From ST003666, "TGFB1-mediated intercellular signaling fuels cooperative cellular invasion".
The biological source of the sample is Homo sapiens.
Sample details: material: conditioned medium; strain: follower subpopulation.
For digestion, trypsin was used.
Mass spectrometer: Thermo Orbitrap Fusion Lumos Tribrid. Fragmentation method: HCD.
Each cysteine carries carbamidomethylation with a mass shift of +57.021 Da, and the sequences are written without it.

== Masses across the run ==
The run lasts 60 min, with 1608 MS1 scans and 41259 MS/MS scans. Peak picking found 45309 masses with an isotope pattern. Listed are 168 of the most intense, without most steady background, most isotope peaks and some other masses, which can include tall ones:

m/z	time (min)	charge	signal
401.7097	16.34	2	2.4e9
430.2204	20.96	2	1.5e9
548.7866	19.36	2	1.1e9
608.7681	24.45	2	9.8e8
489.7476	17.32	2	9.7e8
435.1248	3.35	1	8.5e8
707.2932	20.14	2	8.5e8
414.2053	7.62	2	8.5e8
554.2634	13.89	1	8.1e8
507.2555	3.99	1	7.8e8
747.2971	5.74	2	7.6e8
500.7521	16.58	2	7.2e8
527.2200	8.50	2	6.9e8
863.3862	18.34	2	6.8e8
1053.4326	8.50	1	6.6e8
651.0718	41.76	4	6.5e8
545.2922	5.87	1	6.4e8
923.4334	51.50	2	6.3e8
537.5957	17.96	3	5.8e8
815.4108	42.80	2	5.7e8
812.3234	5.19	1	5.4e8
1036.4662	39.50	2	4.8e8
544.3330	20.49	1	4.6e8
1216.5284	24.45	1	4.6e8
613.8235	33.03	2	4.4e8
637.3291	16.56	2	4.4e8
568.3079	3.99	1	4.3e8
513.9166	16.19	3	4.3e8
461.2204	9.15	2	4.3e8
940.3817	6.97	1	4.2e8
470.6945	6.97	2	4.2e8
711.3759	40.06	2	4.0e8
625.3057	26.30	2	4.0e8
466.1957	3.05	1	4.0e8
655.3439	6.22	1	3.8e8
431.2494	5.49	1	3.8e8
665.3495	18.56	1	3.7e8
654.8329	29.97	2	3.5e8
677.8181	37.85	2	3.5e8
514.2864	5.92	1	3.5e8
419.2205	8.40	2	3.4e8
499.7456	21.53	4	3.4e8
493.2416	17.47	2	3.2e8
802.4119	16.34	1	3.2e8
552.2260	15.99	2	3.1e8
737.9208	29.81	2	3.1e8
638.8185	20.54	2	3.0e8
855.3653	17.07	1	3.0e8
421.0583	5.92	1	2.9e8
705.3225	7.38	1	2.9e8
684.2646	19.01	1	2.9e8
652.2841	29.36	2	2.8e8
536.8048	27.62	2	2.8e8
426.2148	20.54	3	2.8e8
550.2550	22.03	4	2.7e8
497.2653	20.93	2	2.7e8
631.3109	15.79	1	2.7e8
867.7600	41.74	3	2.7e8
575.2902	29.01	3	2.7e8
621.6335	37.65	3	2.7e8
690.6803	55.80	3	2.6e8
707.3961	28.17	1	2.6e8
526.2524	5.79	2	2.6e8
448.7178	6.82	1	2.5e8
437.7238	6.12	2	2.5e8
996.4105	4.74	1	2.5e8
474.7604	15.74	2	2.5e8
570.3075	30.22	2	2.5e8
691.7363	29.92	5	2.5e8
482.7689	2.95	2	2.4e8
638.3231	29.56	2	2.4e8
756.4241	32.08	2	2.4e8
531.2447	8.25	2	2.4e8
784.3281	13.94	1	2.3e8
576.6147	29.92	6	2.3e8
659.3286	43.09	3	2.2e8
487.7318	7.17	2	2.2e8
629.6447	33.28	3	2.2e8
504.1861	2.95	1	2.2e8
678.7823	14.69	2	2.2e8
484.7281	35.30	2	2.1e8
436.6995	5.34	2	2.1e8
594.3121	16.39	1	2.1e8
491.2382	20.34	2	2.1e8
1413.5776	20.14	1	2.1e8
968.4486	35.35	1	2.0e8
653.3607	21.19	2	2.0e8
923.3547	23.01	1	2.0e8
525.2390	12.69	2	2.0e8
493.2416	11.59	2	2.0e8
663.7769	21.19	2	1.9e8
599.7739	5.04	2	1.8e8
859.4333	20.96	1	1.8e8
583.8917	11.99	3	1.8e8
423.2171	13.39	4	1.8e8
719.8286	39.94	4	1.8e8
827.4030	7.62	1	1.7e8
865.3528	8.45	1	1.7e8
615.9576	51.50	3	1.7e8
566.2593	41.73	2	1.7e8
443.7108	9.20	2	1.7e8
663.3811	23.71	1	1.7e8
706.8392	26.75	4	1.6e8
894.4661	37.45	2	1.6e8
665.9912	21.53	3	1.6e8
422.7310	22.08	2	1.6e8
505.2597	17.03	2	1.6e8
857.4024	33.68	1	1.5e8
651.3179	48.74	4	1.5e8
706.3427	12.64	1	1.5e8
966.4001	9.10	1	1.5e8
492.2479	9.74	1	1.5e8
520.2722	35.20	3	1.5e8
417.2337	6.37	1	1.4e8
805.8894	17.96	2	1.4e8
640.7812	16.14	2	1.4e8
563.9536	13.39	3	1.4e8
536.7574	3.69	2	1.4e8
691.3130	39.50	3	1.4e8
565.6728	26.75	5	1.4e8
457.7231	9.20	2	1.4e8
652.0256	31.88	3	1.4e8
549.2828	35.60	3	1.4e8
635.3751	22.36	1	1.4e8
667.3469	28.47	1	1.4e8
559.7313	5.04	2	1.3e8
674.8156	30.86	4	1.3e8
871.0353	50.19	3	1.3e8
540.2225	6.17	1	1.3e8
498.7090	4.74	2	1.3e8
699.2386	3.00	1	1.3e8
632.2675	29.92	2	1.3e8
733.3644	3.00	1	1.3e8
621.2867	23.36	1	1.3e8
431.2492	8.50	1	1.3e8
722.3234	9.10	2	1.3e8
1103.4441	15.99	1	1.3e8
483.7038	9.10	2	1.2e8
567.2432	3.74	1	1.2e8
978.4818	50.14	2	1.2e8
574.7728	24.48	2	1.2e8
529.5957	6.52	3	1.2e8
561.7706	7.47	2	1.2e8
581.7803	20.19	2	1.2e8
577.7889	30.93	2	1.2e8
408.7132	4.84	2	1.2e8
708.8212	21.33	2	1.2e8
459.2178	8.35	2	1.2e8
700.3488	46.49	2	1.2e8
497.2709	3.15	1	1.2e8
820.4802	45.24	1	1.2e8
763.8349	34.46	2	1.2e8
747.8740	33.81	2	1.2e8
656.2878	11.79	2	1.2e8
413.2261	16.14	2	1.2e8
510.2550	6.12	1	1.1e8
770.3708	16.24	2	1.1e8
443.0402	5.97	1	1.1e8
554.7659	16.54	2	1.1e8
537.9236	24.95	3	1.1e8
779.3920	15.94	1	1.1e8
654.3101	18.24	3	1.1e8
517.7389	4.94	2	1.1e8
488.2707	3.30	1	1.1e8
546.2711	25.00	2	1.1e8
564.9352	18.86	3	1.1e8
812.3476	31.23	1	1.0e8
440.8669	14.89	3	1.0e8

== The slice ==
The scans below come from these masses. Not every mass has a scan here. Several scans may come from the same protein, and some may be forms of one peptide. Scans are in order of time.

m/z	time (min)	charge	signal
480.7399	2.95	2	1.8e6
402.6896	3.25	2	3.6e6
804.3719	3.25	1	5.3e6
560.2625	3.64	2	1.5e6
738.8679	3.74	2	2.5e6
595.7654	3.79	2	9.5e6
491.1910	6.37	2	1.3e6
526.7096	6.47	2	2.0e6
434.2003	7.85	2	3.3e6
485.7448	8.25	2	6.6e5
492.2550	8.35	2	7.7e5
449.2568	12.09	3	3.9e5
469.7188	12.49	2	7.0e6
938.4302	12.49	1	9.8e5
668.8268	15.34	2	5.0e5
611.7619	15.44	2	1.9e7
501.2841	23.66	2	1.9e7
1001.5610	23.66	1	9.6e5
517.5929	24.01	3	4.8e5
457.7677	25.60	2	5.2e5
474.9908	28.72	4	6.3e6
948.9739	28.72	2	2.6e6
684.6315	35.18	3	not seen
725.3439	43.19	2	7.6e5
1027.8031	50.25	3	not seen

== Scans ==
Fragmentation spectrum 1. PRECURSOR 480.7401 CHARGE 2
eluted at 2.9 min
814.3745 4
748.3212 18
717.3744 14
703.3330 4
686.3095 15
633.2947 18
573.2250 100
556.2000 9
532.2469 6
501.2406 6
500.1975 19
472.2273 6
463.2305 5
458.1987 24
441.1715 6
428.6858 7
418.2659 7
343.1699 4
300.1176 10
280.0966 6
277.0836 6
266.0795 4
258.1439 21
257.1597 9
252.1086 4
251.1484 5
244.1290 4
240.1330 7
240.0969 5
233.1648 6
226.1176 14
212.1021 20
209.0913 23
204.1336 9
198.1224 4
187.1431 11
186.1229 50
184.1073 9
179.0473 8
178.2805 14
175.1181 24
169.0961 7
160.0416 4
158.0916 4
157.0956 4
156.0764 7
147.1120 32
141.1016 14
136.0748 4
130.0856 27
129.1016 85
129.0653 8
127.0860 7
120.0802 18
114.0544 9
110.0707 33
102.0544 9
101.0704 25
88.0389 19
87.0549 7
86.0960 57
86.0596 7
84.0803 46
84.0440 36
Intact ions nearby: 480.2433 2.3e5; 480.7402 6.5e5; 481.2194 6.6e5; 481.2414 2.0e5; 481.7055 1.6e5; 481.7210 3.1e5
Ion assignments: [(147.11, "y1"), (343.17, "b3"), (458.20, "b4"), (573.23, "b5"), (686.31, "b6"), (814.37, "b7"), (129.10, "y1-H2O"), (130.09, "y1-NH3"), (257.16, "y2-H2O"), (258.14, "y2-NH3"), (441.17, "b4-NH3"), (556.20, "b5-NH3"), (472.23, "prec-NH3++"), (84.04, "immonium Q-NH3"), (84.08, "immonium K-NH3"), (86.10, "immonium L/I"), (88.04, "immonium D"), (101.07, "immonium Q")]
Matches:
1) RDADDLQK, probability 98%
Source protein: Apolipoprotein E (APOE, P02649)

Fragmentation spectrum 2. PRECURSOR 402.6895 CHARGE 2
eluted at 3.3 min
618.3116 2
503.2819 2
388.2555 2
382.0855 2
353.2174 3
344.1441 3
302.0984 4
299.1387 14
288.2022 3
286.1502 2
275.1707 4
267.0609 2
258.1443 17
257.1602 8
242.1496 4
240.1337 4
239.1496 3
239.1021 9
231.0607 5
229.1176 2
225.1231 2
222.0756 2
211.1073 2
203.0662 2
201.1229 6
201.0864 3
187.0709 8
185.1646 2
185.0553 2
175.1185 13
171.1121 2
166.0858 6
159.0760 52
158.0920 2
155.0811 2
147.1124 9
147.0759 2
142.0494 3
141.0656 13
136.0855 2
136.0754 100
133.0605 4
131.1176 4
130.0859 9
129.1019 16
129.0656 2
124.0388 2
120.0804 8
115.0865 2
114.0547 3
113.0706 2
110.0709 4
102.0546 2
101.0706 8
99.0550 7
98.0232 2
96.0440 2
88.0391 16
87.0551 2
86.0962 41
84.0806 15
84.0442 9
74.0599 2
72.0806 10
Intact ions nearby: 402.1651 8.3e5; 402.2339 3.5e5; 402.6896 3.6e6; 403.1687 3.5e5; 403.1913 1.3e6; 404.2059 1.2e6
Compared with scan 1, this peptide measures about 156.10 Da lighter. Shared peaks include scan 1's y1. Shifted by that mass: that scan's b3 to 187.07 (b2 here), b4 to 302.10 (b3 here).
Ion assignments: [(147.11, "y1"), (275.17, "y2"), (388.26, "y3"), (503.28, "y4"), (618.31, "y5"), (187.07, "b2"), (302.10, "b3"), (129.10, "y1-H2O"), (130.09, "y1-NH3"), (257.16, "y2-H2O"), (258.14, "y2-NH3"), (88.04, "a1"), (159.08, "a2"), (344.14, "internal-DDL"), (84.04, "immonium Q-NH3"), (84.08, "immonium K-NH3"), (86.10, "immonium L/I"), (101.07, "immonium Q")]
Matches:
1) DADDLQK, probability 95%
Source protein: Apolipoprotein E (APOE, P02649)

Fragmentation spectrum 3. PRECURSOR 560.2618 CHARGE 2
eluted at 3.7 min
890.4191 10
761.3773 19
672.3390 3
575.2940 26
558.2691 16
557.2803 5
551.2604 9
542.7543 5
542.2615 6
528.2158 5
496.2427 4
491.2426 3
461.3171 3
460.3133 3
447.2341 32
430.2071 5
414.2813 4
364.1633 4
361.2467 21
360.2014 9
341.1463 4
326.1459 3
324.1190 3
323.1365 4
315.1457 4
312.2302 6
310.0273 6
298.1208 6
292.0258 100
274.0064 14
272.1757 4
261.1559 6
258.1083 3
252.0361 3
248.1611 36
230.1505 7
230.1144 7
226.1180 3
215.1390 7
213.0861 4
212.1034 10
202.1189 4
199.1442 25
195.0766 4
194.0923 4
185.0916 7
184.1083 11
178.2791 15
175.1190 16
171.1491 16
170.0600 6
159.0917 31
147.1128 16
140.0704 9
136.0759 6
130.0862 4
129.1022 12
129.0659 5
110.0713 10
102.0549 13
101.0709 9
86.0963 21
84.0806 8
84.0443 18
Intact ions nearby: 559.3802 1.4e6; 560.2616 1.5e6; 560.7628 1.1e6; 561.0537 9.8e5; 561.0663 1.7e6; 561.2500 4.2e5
Ion assignments: [(175.12, "y1"), (360.20, "y3"), (447.23, "y4"), (575.29, "y5"), (761.38, "y6"), (890.42, "y7"), (496.24, "y8++"), (230.11, "b2"), (430.21, "y4-NH3"), (557.28, "y5-H2O"), (558.27, "y5-NH3"), (212.10, "b2-H2O"), (213.09, "b2-NH3"), (341.15, "b3-H2O"), (528.22, "b4-NH3"), (101.07, "a1"), (202.12, "a2"), (551.26, "prec-H2O++"), (84.04, "immonium E-H2O"), (102.05, "immonium E"), (159.09, "immonium W")]
Matches:
1) QTEWQSGQR, probability 99%
Source protein: Apolipoprotein E (APOE, P02649)

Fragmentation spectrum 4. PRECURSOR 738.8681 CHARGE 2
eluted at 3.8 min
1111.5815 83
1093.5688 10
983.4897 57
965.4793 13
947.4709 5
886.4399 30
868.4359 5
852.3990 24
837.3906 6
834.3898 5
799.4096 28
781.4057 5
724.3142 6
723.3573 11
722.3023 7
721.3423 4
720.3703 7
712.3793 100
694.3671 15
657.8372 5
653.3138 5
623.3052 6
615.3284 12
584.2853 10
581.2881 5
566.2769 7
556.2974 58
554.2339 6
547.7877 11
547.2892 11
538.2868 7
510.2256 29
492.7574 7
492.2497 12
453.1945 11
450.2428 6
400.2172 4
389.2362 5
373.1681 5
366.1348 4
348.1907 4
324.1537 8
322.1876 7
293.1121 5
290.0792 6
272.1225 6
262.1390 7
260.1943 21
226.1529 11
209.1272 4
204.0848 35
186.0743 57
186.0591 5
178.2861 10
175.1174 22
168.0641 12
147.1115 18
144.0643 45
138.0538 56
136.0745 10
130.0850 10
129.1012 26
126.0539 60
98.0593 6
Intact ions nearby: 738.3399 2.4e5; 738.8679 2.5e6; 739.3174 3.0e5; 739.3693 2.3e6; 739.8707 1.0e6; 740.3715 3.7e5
Ion assignments: [(147.11, "y1"), (260.19, "y2"), (389.24, "y3"), (615.33, "y5"), (712.38, "y6"), (799.41, "y7"), (886.44, "y8"), (983.49, "y9"), (492.25, "y9++"), (226.15, "b2"), (400.22, "b4"), (723.36, "b7"), (852.40, "b8"), (965.48, "b9"), (129.10, "y1-H2O"), (130.09, "y1-NH3"), (694.37, "y6-H2O"), (781.41, "y7-H2O"), (868.44, "y8-H2O"), (209.13, "b2-NH3"), (834.39, "b8-H2O"), (947.47, "b9-H2O"), (138.05, "HexNAc fragment oxonium"), (144.06, "HexNAc fragment oxonium"), (168.06, "HexNAc-2H2O oxonium"), (186.07, "HexNAc-H2O oxonium"), (204.08, "HexNAc oxonium"), (366.13, "HexHexNAc oxonium"), (556.30, "Y0++"), (657.84, "Y1++"), (1111.58, "Y0"), (272.12, "internal-PSS"), (324.15, "internal-PPE"), (453.19, "internal-PPEE"), (566.28, "internal-PPEEL")]
Matches:
1) KPSSPPEELK, carrying O-linked sugar of composition HexNAc1Hex1 (+365.132 Da) at an undetermined site, probability 90%
Source protein: Urokinase-type plasminogen activator (PLAU, P00749)

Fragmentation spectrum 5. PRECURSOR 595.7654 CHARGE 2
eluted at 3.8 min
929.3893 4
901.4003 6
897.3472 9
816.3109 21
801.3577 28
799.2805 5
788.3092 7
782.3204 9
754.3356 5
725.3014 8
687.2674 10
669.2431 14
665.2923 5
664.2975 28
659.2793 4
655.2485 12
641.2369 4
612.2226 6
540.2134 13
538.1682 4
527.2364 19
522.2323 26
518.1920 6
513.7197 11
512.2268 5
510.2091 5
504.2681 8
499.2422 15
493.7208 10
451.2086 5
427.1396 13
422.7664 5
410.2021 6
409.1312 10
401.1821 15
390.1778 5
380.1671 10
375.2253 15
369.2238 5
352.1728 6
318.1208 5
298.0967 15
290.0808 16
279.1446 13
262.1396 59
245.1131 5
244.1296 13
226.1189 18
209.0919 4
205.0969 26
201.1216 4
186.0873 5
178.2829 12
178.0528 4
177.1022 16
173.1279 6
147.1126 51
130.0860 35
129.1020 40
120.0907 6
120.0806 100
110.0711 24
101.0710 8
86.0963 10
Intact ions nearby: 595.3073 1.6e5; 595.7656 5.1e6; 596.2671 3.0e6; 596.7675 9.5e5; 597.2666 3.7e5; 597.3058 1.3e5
Ion assignments: [(147.11, "y1"), (262.14, "y2"), (375.23, "y3"), (504.27, "y4"), (664.30, "y5"), (801.36, "y6"), (401.18, "y6++"), (493.72, "y8++"), (522.23, "y9++"), (205.10, "b2"), (390.18, "b4"), (527.24, "b5"), (687.27, "b6"), (816.31, "b7"), (929.39, "b8"), (129.10, "y1-H2O"), (130.09, "y1-NH3"), (244.13, "y2-H2O"), (245.11, "y2-NH3"), (513.72, "y9-NH3++"), (510.21, "b5-NH3"), (799.28, "b7-NH3"), (177.10, "a2"), (499.24, "a5"), (901.40, "a8"), (186.09, "internal-GQ"), (290.08, "internal-CE"), (298.10, "internal-HC"), (380.17, "internal-GGQH"), (409.13, "internal-HCE-H2O"), (427.14, "internal-HCE"), (518.19, "internal-CEID"), (86.10, "immonium L/I"), (101.07, "immonium Q"), (110.07, "immonium H"), (120.08, "immonium F")]
Matches:
1) FGGQHCEIDK, probability 99%
Source protein: Urokinase-type plasminogen activator (PLAU, P00749)

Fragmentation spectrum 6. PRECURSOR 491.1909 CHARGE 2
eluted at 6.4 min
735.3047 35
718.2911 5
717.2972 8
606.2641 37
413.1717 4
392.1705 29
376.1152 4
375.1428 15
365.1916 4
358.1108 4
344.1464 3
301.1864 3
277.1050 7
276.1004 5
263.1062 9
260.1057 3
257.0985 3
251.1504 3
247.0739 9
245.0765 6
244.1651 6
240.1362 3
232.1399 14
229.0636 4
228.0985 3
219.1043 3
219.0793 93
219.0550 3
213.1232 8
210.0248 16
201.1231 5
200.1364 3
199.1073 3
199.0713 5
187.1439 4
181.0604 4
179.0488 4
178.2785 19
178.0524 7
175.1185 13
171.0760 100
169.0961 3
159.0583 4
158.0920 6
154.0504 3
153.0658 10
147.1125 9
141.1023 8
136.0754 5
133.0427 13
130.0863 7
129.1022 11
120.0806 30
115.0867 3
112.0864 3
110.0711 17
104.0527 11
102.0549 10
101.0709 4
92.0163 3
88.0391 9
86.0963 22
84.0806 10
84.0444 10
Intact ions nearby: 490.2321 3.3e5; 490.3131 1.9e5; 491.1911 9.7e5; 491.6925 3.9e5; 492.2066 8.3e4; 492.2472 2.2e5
Ion assignments: [(175.12, "y1"), (232.14, "y2"), (392.17, "y3"), (606.26, "y5"), (735.30, "y6"), (247.07, "b2"), (376.12, "b3"), (158.09, "y1-NH3"), (375.14, "y3-NH3"), (717.30, "y6-H2O"), (229.06, "b2-H2O"), (88.04, "a1"), (219.08, "a2"), (245.08, "internal-ED"), (260.11, "internal-VC"), (344.15, "internal-EDV"), (84.04, "immonium E-H2O"), (102.05, "immonium E"), (104.05, "immonium M"), (112.09, "immonium R-NH3"), (133.04, "immonium C(cam)")]
Matches:
1) DMEDVCGR, probability 98%
Source protein: Apolipoprotein E (APOE, P02649)

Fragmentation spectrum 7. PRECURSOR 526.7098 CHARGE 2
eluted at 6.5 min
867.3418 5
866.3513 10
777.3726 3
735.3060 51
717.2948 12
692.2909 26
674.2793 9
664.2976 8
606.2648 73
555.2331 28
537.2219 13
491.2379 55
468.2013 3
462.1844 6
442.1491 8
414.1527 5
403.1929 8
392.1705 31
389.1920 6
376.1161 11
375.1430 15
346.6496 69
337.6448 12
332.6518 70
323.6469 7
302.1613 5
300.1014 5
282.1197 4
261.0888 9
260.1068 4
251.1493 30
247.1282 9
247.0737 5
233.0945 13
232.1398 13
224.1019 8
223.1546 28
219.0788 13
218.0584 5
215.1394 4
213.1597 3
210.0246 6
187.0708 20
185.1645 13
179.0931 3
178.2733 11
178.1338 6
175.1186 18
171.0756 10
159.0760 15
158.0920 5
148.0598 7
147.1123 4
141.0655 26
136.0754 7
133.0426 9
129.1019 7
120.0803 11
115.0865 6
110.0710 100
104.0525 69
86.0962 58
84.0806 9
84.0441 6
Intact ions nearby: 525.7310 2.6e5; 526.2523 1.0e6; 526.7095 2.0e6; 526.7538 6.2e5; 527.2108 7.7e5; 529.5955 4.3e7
Compared with scan 6, the neutral mass is about 71.04 Da heavier. Shared peaks include scan 6's y1, y2, y3, y5 and y6.
Ion assignments: [(175.12, "y1"), (232.14, "y2"), (392.17, "y3"), (491.24, "y4"), (606.26, "y5"), (735.31, "y6"), (866.35, "y7"), (187.07, "b2"), (158.09, "y1-NH3"), (375.14, "y3-NH3"), (717.29, "y6-H2O"), (300.10, "b3-H2O"), (159.08, "a2"), (376.12, "internal-DME"), (84.04, "immonium E-H2O"), (104.05, "immonium M"), (133.04, "immonium C(cam)")]
Matches:
1) ADMEDVCGR, probability 99%
Source protein: Apolipoprotein E (APOE, P02649)

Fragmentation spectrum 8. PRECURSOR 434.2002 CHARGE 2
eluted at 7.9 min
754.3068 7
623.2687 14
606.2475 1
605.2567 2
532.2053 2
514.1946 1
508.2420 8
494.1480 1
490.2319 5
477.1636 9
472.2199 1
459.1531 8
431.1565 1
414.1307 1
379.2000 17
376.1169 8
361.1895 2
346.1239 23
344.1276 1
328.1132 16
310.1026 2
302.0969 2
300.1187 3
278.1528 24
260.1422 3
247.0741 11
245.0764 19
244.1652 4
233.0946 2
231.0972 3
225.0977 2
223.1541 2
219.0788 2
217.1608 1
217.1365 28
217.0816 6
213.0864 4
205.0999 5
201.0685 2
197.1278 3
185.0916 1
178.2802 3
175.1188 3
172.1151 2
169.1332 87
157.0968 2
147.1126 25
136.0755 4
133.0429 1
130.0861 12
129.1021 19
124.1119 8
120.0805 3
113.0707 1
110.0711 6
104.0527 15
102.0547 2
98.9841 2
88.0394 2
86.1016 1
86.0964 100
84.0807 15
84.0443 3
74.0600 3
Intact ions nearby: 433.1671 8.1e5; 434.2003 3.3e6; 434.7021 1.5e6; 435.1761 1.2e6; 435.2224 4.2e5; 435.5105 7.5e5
Ion assignments: [(147.11, "y1"), (278.15, "y2"), (379.20, "y3"), (508.24, "y4"), (623.27, "y5"), (754.31, "y6"), (129.10, "y1-H2O"), (130.09, "y1-NH3"), (260.14, "y2-H2O"), (361.19, "y3-H2O"), (490.23, "y4-H2O"), (605.26, "y5-H2O"), (606.25, "y5-NH3"), (217.14, "a2"), (205.10, "internal-TM-CO"), (213.09, "internal-ET-H2O"), (217.08, "internal-DE-CO"), (219.08, "internal-MD-CO"), (231.10, "internal-ET"), (233.09, "internal-TM"), (245.08, "internal-DE"), (247.07, "internal-MD"), (328.11, "internal-DET-H2O"), (346.12, "internal-DET"), (376.12, "internal-MDE"), (477.16, "internal-MDET"), (74.06, "immonium T"), (84.04, "immonium E-H2O"), (84.08, "immonium K-NH3"), (86.10, "immonium L/I"), (88.04, "immonium D"), (102.05, "immonium E"), (104.05, "immonium M")]
Matches:
1) LMDETMK, probability 99%
Source protein: Apolipoprotein E (APOE, P02649)

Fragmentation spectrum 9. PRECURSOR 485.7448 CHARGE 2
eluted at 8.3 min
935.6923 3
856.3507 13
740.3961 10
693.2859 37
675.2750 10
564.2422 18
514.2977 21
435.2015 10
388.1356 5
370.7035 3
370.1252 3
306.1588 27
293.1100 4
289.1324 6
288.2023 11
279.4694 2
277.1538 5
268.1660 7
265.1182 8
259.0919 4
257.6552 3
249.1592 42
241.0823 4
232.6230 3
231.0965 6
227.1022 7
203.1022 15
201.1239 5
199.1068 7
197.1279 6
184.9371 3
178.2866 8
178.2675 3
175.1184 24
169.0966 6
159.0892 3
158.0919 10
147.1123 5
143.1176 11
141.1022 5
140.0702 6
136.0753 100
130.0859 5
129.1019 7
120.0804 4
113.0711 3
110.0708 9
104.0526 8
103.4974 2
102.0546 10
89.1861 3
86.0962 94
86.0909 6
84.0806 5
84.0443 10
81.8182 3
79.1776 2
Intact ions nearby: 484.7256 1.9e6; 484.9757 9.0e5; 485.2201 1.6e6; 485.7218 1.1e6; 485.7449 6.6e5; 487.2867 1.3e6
Ion assignments: [(175.12, "y1"), (288.20, "y2"), (514.30, "y4"), (257.66, "y4++"), (740.40, "y6"), (370.70, "y6++"), (231.10, "b2"), (158.09, "y1-NH3"), (203.10, "a2"), (84.04, "immonium E-H2O"), (86.10, "immonium L/I"), (102.05, "immonium E")]
Matches:
1) TEPEPELR, probability 90%
Source protein: Apolipoprotein E (APOE, P02649)

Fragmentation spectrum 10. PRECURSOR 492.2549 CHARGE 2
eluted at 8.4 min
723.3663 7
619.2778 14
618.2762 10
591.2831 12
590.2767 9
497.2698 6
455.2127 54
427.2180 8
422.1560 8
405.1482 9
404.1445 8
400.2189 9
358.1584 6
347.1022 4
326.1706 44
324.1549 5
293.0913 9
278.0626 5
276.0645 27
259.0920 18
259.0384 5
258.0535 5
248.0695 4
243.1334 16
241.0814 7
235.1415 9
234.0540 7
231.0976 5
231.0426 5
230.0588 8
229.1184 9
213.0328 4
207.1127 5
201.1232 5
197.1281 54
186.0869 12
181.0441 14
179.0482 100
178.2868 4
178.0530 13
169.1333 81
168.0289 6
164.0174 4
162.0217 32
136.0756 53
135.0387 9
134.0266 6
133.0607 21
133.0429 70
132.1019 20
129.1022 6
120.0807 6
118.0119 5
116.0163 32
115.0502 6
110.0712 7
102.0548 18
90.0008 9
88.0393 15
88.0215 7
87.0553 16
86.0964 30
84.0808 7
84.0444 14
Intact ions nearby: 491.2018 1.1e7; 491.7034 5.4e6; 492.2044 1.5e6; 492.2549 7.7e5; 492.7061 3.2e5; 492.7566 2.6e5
Ion assignments: [(132.10, "y1"), (400.22, "b4"), (497.27, "b5"), (723.37, "b7"), (243.13, "y2-H2O"), (84.04, "immonium E-H2O"), (84.08, "immonium K-NH3"), (86.10, "immonium L/I"), (102.05, "immonium E")]
Matches:
1) KPSSPPEEL, probability 70%
2) something unlisted, probability 30%
Source protein: Urokinase-type plasminogen activator (PLAU, P00749), if the peptide is right

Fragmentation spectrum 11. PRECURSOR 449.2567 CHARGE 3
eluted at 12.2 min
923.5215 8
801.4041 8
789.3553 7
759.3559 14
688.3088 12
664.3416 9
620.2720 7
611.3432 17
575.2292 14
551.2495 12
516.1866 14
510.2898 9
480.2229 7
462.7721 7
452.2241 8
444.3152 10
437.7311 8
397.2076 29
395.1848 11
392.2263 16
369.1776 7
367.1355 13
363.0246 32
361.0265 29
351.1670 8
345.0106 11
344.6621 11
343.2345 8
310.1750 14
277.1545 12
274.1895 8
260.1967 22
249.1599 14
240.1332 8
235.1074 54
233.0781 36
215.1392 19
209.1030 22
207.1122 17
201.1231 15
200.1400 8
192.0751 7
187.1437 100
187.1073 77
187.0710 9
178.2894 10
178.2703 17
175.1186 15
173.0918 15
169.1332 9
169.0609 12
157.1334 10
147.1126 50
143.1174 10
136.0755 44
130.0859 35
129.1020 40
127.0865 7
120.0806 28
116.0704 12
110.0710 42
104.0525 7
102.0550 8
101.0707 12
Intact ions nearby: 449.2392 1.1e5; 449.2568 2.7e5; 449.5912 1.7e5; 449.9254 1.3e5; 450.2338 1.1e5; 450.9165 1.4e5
Ion assignments: [(147.11, "y1"), (260.20, "y2"), (187.14, "y3++"), (444.32, "y4"), (923.52, "y8"), (215.14, "b2"), (789.36, "b7"), (395.18, "b7++"), (129.10, "y1-H2O"), (130.09, "y1-NH3"), (367.14, "internal-HND"), (480.22, "internal-HNDI"), (110.07, "immonium H")]
Matches:
1) TLAHHNDIALLK, probability 99%
Source protein: Urokinase-type plasminogen activator (PLAU, P00749)

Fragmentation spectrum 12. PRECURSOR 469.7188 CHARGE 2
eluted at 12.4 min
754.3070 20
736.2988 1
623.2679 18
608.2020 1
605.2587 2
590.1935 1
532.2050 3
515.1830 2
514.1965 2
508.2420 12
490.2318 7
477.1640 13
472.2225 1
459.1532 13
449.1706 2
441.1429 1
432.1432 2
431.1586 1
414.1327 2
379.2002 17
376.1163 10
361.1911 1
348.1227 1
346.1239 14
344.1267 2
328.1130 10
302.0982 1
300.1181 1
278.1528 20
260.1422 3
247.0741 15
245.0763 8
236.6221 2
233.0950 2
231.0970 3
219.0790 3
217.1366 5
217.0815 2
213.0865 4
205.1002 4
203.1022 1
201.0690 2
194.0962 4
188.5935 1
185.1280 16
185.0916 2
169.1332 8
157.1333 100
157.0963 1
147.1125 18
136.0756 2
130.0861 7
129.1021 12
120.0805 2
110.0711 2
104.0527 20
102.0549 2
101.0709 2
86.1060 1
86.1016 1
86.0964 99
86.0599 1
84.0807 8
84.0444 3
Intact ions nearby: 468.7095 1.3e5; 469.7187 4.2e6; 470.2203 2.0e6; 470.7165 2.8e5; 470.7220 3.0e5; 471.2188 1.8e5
Relative to scan 8, the neutral mass is about 71.04 Da heavier. Recurring here: that scan's y1, y2, y3, y4, y5 and y6.
Ion assignments: [(147.11, "y1"), (278.15, "y2"), (379.20, "y3"), (508.24, "y4"), (623.27, "y5"), (754.31, "y6"), (185.13, "b2"), (129.10, "y1-H2O"), (130.09, "y1-NH3"), (260.14, "y2-H2O"), (361.19, "y3-H2O"), (490.23, "y4-H2O"), (605.26, "y5-H2O"), (736.30, "y6-H2O"), (157.13, "a2"), (203.10, "internal-ET-CO"), (205.10, "internal-TM-CO"), (213.09, "internal-ET-H2O"), (217.08, "internal-DE-CO"), (219.08, "internal-MD-CO"), (231.10, "internal-ET"), (233.10, "internal-TM"), (245.08, "internal-DE"), (247.07, "internal-MD"), (328.11, "internal-DET-H2O"), (346.12, "internal-DET"), (376.12, "internal-MDE"), (477.16, "internal-MDET"), (84.04, "immonium E-H2O"), (84.08, "immonium K-NH3"), (86.10, "immonium L/I"), (102.05, "immonium E"), (104.05, "immonium M")]
Matches:
1) ALMDETMK, probability 99%
Source protein: Apolipoprotein E (APOE, P02649)

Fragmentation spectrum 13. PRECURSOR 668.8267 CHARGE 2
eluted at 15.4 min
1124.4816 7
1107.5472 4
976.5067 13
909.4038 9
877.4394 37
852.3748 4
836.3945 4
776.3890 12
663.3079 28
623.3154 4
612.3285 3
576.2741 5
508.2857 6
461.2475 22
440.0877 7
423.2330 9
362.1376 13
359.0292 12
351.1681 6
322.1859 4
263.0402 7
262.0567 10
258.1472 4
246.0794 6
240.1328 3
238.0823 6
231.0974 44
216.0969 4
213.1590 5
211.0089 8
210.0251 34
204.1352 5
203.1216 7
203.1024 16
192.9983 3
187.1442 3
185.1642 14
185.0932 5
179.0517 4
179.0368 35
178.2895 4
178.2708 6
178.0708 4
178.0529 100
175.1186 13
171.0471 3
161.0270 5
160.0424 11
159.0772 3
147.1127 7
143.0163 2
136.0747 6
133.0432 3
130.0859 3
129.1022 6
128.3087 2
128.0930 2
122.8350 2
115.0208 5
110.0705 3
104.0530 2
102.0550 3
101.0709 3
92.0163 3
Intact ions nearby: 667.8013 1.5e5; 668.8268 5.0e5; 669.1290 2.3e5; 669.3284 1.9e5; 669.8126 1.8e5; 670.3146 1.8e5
Ion assignments: [(175.12, "y1"), (322.19, "y2"), (508.29, "y4"), (623.32, "y5"), (852.37, "y7"), (909.40, "y8"), (1124.48, "y10"), (213.16, "b2"), (185.16, "a2"), (101.07, "immonium Q")]
Matches:
1) VISQGNDDSVFR, probability 85%
2) something unlisted, probability 15%
Source protein: Fibrillin-2 (FBN2, P35556)

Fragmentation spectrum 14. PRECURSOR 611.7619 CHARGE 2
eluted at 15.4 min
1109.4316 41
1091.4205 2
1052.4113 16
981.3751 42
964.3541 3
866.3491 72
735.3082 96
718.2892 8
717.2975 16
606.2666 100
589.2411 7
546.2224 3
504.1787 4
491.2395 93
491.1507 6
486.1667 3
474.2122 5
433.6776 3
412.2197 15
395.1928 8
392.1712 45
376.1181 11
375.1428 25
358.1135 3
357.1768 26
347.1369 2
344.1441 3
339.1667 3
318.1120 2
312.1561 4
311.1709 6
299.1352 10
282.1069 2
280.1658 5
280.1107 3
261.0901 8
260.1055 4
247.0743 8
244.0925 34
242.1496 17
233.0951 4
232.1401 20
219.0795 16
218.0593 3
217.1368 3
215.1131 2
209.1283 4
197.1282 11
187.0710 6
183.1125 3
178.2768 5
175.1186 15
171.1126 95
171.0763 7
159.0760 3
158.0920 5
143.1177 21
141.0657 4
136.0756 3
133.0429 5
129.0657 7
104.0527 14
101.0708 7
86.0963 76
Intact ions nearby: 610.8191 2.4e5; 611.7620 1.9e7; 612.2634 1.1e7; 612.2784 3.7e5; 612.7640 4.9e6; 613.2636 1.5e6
Compared with scan 7, this peptide measures about 170.10 Da heavier. The peaks in common include scan 7's y1, y2, y3, y4, y5, y6 and y7. Shifted by that mass: that scan's b2 to 357.18 (b4 here).
Ion assignments: [(175.12, "y1"), (232.14, "y2"), (392.17, "y3"), (491.24, "y4"), (606.27, "y5"), (735.31, "y6"), (866.35, "y7"), (433.68, "y7++"), (981.38, "y8"), (1052.41, "y9"), (1109.43, "y10"), (171.11, "b2"), (242.15, "b3"), (357.18, "b4"), (158.09, "y1-NH3"), (215.11, "y2-NH3"), (375.14, "y3-NH3"), (474.21, "y4-NH3"), (589.24, "y5-NH3"), (717.30, "y6-H2O"), (964.35, "y8-NH3"), (1091.42, "y10-H2O"), (339.17, "b4-H2O"), (143.12, "a2"), (101.07, "internal-GA-CO"), (129.07, "internal-GA"), (159.08, "internal-AD-CO"), (187.07, "internal-AD"), (218.06, "internal-CG"), (219.08, "internal-DM-CO"), (233.10, "internal-ME-CO"), (244.09, "internal-GAD"), (247.07, "internal-DM"), (260.11, "internal-VC"), (261.09, "internal-ME"), (318.11, "internal-ADM"), (344.14, "internal-EDV"), (376.12, "internal-DME"), (504.18, "internal-EDVC"), (86.10, "immonium L/I"), (104.05, "immonium M"), (133.04, "immonium C(cam)")]
Matches:
1) LGADMEDVCGR, probability 99%
Source protein: Apolipoprotein E (APOE, P02649)

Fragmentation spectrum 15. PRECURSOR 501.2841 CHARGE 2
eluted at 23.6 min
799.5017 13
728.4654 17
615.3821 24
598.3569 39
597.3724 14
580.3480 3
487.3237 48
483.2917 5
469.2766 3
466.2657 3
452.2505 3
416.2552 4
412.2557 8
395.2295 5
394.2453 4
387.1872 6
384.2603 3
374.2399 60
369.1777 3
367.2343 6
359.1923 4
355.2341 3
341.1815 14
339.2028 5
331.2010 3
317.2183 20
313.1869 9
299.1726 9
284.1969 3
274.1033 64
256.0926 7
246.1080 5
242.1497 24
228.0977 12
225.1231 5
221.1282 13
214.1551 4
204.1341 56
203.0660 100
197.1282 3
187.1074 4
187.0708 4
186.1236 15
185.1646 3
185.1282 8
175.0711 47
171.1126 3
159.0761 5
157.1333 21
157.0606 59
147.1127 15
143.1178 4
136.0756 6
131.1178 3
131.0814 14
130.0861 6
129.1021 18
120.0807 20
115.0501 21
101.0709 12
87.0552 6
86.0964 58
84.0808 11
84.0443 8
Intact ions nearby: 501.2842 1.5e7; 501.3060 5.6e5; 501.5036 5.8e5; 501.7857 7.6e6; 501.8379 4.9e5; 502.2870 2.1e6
Ion assignments: [(147.11, "y1"), (204.13, "y2"), (317.22, "y3"), (374.24, "y4"), (487.32, "y5"), (615.38, "y6"), (728.47, "y7"), (799.50, "y8"), (203.07, "b2"), (274.10, "b3"), (387.19, "b4"), (129.10, "y1-H2O"), (130.09, "y1-NH3"), (186.12, "y2-H2O"), (187.11, "y2-NH3"), (598.36, "y6-NH3"), (256.09, "b3-H2O"), (369.18, "b4-H2O"), (175.07, "a2"), (246.11, "a3"), (359.19, "a4"), (143.12, "internal-LG-CO"), (157.13, "internal-AL-CO"), (159.08, "internal-DA-CO"), (171.11, "internal-LG"), (185.13, "internal-AL"), (187.07, "internal-DA"), (214.16, "internal-LQ-CO"), (242.15, "internal-LQ"), (284.20, "internal-LGL"), (299.17, "internal-QLG"), (313.19, "internal-ALQ"), (355.23, "internal-LQL"), (412.26, "internal-LQLG"), (84.04, "immonium Q-NH3"), (84.08, "immonium K-NH3"), (86.10, "immonium L/I"), (101.07, "immonium Q")]
Matches:
1) SDALQLGLGK, probability 99%
Source protein: Urokinase-type plasminogen activator (PLAU, P00749)

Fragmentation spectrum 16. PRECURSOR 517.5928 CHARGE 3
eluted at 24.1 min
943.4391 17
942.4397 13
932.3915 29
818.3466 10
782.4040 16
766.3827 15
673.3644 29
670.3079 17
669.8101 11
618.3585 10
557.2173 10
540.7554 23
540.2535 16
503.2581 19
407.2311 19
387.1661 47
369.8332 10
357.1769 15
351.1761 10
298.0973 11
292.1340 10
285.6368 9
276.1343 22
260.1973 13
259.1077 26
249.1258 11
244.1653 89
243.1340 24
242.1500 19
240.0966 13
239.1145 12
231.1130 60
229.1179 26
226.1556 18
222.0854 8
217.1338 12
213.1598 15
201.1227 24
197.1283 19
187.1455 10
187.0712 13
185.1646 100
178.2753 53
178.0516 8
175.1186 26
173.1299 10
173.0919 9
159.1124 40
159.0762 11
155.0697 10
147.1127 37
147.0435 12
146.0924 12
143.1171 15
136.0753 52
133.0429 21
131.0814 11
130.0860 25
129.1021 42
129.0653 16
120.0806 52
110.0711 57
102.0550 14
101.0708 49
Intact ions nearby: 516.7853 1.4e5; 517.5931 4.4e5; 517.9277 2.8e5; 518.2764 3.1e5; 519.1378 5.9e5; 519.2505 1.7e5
Ion assignments: [(147.11, "y1"), (244.17, "y2"), (407.23, "y3"), (782.40, "y6"), (942.44, "y7"), (540.25, "y8++"), (669.81, "y11++"), (213.16, "b2"), (129.10, "y1-H2O"), (130.09, "y1-NH3"), (226.16, "y2-H2O"), (185.16, "a2"), (110.07, "immonium H"), (120.08, "immonium F"), (133.04, "immonium C(cam)"), (136.08, "immonium Y"), (670.31, "y11++ 13C")]
Matches:
1) VISATHCFIDYPK, probability 99%
Source protein: Urokinase-type plasminogen activator (PLAU, P00749)

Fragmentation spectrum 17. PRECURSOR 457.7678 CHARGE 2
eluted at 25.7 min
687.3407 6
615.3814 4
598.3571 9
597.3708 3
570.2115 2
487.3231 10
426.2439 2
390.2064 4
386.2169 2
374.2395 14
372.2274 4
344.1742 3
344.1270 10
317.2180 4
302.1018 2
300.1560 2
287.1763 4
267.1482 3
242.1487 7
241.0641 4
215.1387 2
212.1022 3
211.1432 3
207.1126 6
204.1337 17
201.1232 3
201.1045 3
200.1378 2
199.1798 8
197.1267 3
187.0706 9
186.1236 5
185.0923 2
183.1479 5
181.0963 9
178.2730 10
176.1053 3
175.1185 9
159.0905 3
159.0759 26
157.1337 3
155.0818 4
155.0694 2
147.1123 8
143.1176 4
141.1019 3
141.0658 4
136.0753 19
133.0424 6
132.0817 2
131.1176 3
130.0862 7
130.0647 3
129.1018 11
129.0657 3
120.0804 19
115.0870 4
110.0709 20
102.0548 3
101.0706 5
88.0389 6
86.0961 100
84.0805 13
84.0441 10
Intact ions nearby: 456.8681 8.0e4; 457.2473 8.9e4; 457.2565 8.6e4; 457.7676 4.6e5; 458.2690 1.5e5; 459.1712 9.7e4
Against scan 15, this peptide measures about 87.03 Da lighter. Shared peaks include scan 15's y1, y2, y3, y4, y5 and y6. Shifted by that mass: scan 15's b3 to 187.07 (b2 here), b4 to 300.16 (b3 here).
Ion assignments: [(147.11, "y1"), (204.13, "y2"), (317.22, "y3"), (374.24, "y4"), (487.32, "y5"), (615.38, "y6"), (187.07, "b2"), (300.16, "b3"), (129.10, "y1-H2O"), (130.09, "y1-NH3"), (186.12, "y2-H2O"), (598.36, "y6-NH3"), (88.04, "a1"), (159.08, "a2"), (242.15, "internal-LQ"), (84.04, "immonium Q-NH3"), (84.08, "immonium K-NH3"), (86.10, "immonium L/I"), (101.07, "immonium Q")]
Matches:
1) DALQLGLGK, probability 99%
Source protein: Urokinase-type plasminogen activator (PLAU, P00749)

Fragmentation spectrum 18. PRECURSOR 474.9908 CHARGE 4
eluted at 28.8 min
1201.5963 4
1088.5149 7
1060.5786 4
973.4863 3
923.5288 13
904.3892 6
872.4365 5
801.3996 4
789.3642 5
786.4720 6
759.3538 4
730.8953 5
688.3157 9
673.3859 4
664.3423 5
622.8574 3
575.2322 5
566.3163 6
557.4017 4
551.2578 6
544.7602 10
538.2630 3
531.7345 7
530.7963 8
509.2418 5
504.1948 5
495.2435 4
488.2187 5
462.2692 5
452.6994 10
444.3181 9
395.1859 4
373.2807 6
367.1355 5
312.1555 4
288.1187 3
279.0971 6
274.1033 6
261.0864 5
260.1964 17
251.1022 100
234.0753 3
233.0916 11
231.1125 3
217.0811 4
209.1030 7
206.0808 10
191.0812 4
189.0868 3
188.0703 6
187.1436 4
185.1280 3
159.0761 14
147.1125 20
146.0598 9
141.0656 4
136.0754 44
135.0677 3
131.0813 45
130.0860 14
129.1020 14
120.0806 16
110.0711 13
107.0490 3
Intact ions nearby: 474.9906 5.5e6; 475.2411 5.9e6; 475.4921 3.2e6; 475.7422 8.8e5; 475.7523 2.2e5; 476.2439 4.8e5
Relative to scan 11, the neutral mass is about 551.19 Da heavier. Shared peaks include scan 11's y1, y2, y3++, y4 and y8.
Ion assignments: [(147.11, "y1"), (260.20, "y2"), (373.28, "y3"), (187.14, "y3++"), (444.32, "y4"), (557.40, "y5"), (786.47, "y7"), (923.53, "y8"), (462.27, "y8++"), (1060.58, "y9"), (530.80, "y9++"), (566.32, "y10++"), (622.86, "y11++"), (673.39, "y12++"), (730.90, "y13++"), (279.10, "b2"), (129.10, "y1-H2O"), (130.09, "y1-NH3"), (261.09, "b2-H2O"), (251.10, "a2"), (131.08, "internal-SA-CO"), (141.07, "internal-SA-H2O"), (159.08, "internal-SA"), (185.13, "internal-LA"), (189.09, "internal-DT-CO"), (209.10, "internal-AH"), (217.08, "internal-DT"), (274.10, "internal-SAD"), (288.12, "internal-ADT"), (367.14, "internal-HND"), (504.19, "internal-HHND"), (110.07, "immonium H"), (136.08, "immonium Y")]
Matches:
1) DYSADTLAHHNDIALLK, probability 99%
Source protein: Urokinase-type plasminogen activator (PLAU, P00749)

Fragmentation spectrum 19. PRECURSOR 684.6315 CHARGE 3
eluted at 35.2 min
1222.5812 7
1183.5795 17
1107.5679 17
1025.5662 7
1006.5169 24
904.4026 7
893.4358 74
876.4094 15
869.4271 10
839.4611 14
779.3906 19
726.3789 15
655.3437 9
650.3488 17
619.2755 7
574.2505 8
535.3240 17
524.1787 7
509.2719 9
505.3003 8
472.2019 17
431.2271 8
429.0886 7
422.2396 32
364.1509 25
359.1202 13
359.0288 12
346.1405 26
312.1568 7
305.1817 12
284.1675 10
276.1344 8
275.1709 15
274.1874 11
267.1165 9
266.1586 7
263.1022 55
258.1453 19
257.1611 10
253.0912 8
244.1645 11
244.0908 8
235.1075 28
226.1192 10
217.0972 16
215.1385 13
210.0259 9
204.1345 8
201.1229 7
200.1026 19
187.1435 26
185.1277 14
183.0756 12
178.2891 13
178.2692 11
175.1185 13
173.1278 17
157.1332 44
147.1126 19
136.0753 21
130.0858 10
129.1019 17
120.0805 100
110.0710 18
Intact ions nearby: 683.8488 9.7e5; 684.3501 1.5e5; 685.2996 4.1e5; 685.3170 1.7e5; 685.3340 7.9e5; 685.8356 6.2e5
Ion assignments: [(147.11, "y1"), (204.13, "y2"), (509.27, "y5"), (524.18, "b4"), (129.10, "y1-H2O"), (130.09, "y1-NH3"), (893.44, "y8-H2O"), (267.12, "a2"), (120.08, "immonium F"), (136.08, "immonium Y")]
Matches:
1) MYNDPQFGTSCEITGFGK, probability 60%
2) something unlisted, probability 40%
Source protein: Urokinase-type plasminogen activator (PLAU, P00749), if the peptide is right

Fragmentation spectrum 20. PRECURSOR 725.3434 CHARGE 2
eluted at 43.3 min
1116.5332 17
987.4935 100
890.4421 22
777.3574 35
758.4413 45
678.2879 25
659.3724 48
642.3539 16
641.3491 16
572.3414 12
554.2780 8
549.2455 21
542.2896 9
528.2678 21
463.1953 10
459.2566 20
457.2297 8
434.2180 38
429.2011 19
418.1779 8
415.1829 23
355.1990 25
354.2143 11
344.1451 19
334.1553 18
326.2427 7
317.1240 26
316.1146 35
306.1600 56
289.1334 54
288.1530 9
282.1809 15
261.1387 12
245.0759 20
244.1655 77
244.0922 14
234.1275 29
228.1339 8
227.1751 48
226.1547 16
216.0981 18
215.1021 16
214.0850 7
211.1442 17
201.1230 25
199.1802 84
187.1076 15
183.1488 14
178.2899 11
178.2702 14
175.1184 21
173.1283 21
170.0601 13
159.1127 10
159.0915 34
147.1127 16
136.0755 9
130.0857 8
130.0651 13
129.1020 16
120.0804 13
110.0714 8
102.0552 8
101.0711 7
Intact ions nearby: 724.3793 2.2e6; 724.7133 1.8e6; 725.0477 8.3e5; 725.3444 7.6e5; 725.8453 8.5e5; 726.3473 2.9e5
Ion assignments: [(175.12, "y1"), (434.22, "y3"), (549.25, "y4"), (678.29, "y5"), (777.36, "y6"), (890.44, "y7"), (987.49, "y8"), (1116.53, "y9"), (334.16, "b2"), (463.20, "b3"), (306.16, "a2"), (344.15, "internal-VED"), (457.23, "internal-LVED"), (101.07, "immonium Q"), (102.06, "immonium E"), (120.08, "immonium F"), (159.09, "immonium W")]
Matches:
1) WFEPLVEDMQR, probability 99%
Source protein: Apolipoprotein E (APOE, P02649)

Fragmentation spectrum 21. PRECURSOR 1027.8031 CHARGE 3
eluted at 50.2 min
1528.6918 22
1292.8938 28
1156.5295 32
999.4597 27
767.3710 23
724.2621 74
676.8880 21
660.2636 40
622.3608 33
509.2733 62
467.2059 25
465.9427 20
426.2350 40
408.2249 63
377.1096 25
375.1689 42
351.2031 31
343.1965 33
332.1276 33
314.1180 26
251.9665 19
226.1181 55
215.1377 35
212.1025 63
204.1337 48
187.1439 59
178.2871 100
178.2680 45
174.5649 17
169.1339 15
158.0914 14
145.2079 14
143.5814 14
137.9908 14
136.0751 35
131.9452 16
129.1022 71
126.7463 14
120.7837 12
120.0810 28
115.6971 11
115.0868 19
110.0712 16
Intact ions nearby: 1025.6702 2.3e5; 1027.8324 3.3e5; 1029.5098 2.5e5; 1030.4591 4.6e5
Ion assignments: [(204.13, "y2"), (351.20, "y3"), (408.22, "y4"), (509.27, "y5"), (622.36, "y6"), (1156.53, "y11"), (1528.69, "y14"), (215.14, "b2"), (343.20, "b3"), (129.10, "y1-H2O"), (426.24, "b4-H2O"), (187.14, "a2"), (314.12, "internal-PSM[+15.9949]-H2O"), (332.13, "internal-PSM[+15.9949]"), (375.17, "internal-TIC"), (377.11, "internal-SCE"), (724.26, "internal-PSM[+15.9949]YND"), (120.08, "immonium F"), (136.08, "immonium Y")]
Matches:
1) TIQTICLPSM[+15.9949]YNDPQFGTSCEITGFGK, probability 90%
Source protein: Urokinase-type plasminogen activator (PLAU, P00749)

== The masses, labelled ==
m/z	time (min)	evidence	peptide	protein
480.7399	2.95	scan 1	RDADDLQK	APOE
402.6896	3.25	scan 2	DADDLQK	APOE
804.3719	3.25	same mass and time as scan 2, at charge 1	DADDLQK	APOE
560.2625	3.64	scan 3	QTEWQSGQR	APOE
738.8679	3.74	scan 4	KPSSPPEELK plus O-linked sugar of composition HexNAc1Hex1 (+365.132 Da), site not determined	PLAU
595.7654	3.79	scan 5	FGGQHCEIDK	PLAU
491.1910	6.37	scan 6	DMEDVCGR	APOE
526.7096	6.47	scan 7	ADMEDVCGR	APOE
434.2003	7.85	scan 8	LMDETMK	APOE
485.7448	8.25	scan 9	TEPEPELR	APOE
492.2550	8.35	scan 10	KPSSPPEEL (uncertain)	PLAU, if the peptide is right
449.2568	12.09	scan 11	TLAHHNDIALLK	PLAU
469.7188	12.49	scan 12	ALMDETMK	APOE
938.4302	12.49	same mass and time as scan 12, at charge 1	ALMDETMK	APOE
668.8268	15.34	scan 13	VISQGNDDSVFR	FBN2
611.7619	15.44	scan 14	LGADMEDVCGR	APOE
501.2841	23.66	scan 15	SDALQLGLGK	PLAU
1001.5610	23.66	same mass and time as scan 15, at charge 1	SDALQLGLGK	PLAU
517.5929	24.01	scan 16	VISATHCFIDYPK	PLAU
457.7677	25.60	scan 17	DALQLGLGK	PLAU
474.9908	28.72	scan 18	DYSADTLAHHNDIALLK	PLAU
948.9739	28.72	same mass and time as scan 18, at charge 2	DYSADTLAHHNDIALLK	PLAU
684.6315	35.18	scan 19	MYNDPQFGTSCEITGFGK (uncertain)	PLAU, if the peptide is right
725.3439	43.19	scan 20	WFEPLVEDMQR	APOE
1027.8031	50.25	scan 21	TIQTICLPSM[+15.9949]YNDPQFGTSCEITGFGK	PLAU

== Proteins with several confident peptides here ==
- Scans 1, 2, 3, 6, 7, 8, 9, 12, 14 and 20: 10 peptides of Apolipoprotein E (APOE, P02649). These scans cover residues 26-33, 35-43, 80-87, 122-132, 168-175 and 282-292 of its 317 residues.
- Scans 4, 5, 11, 15, 16, 17, 18 and 21: 8 peptides of Urokinase-type plasminogen activator (PLAU, P00749). These scans cover residues 57-66, 109-118, 156-165, 219-231, 264-280 and 294-320 of its 431 residues. Scans 10 and 19 may belong here too.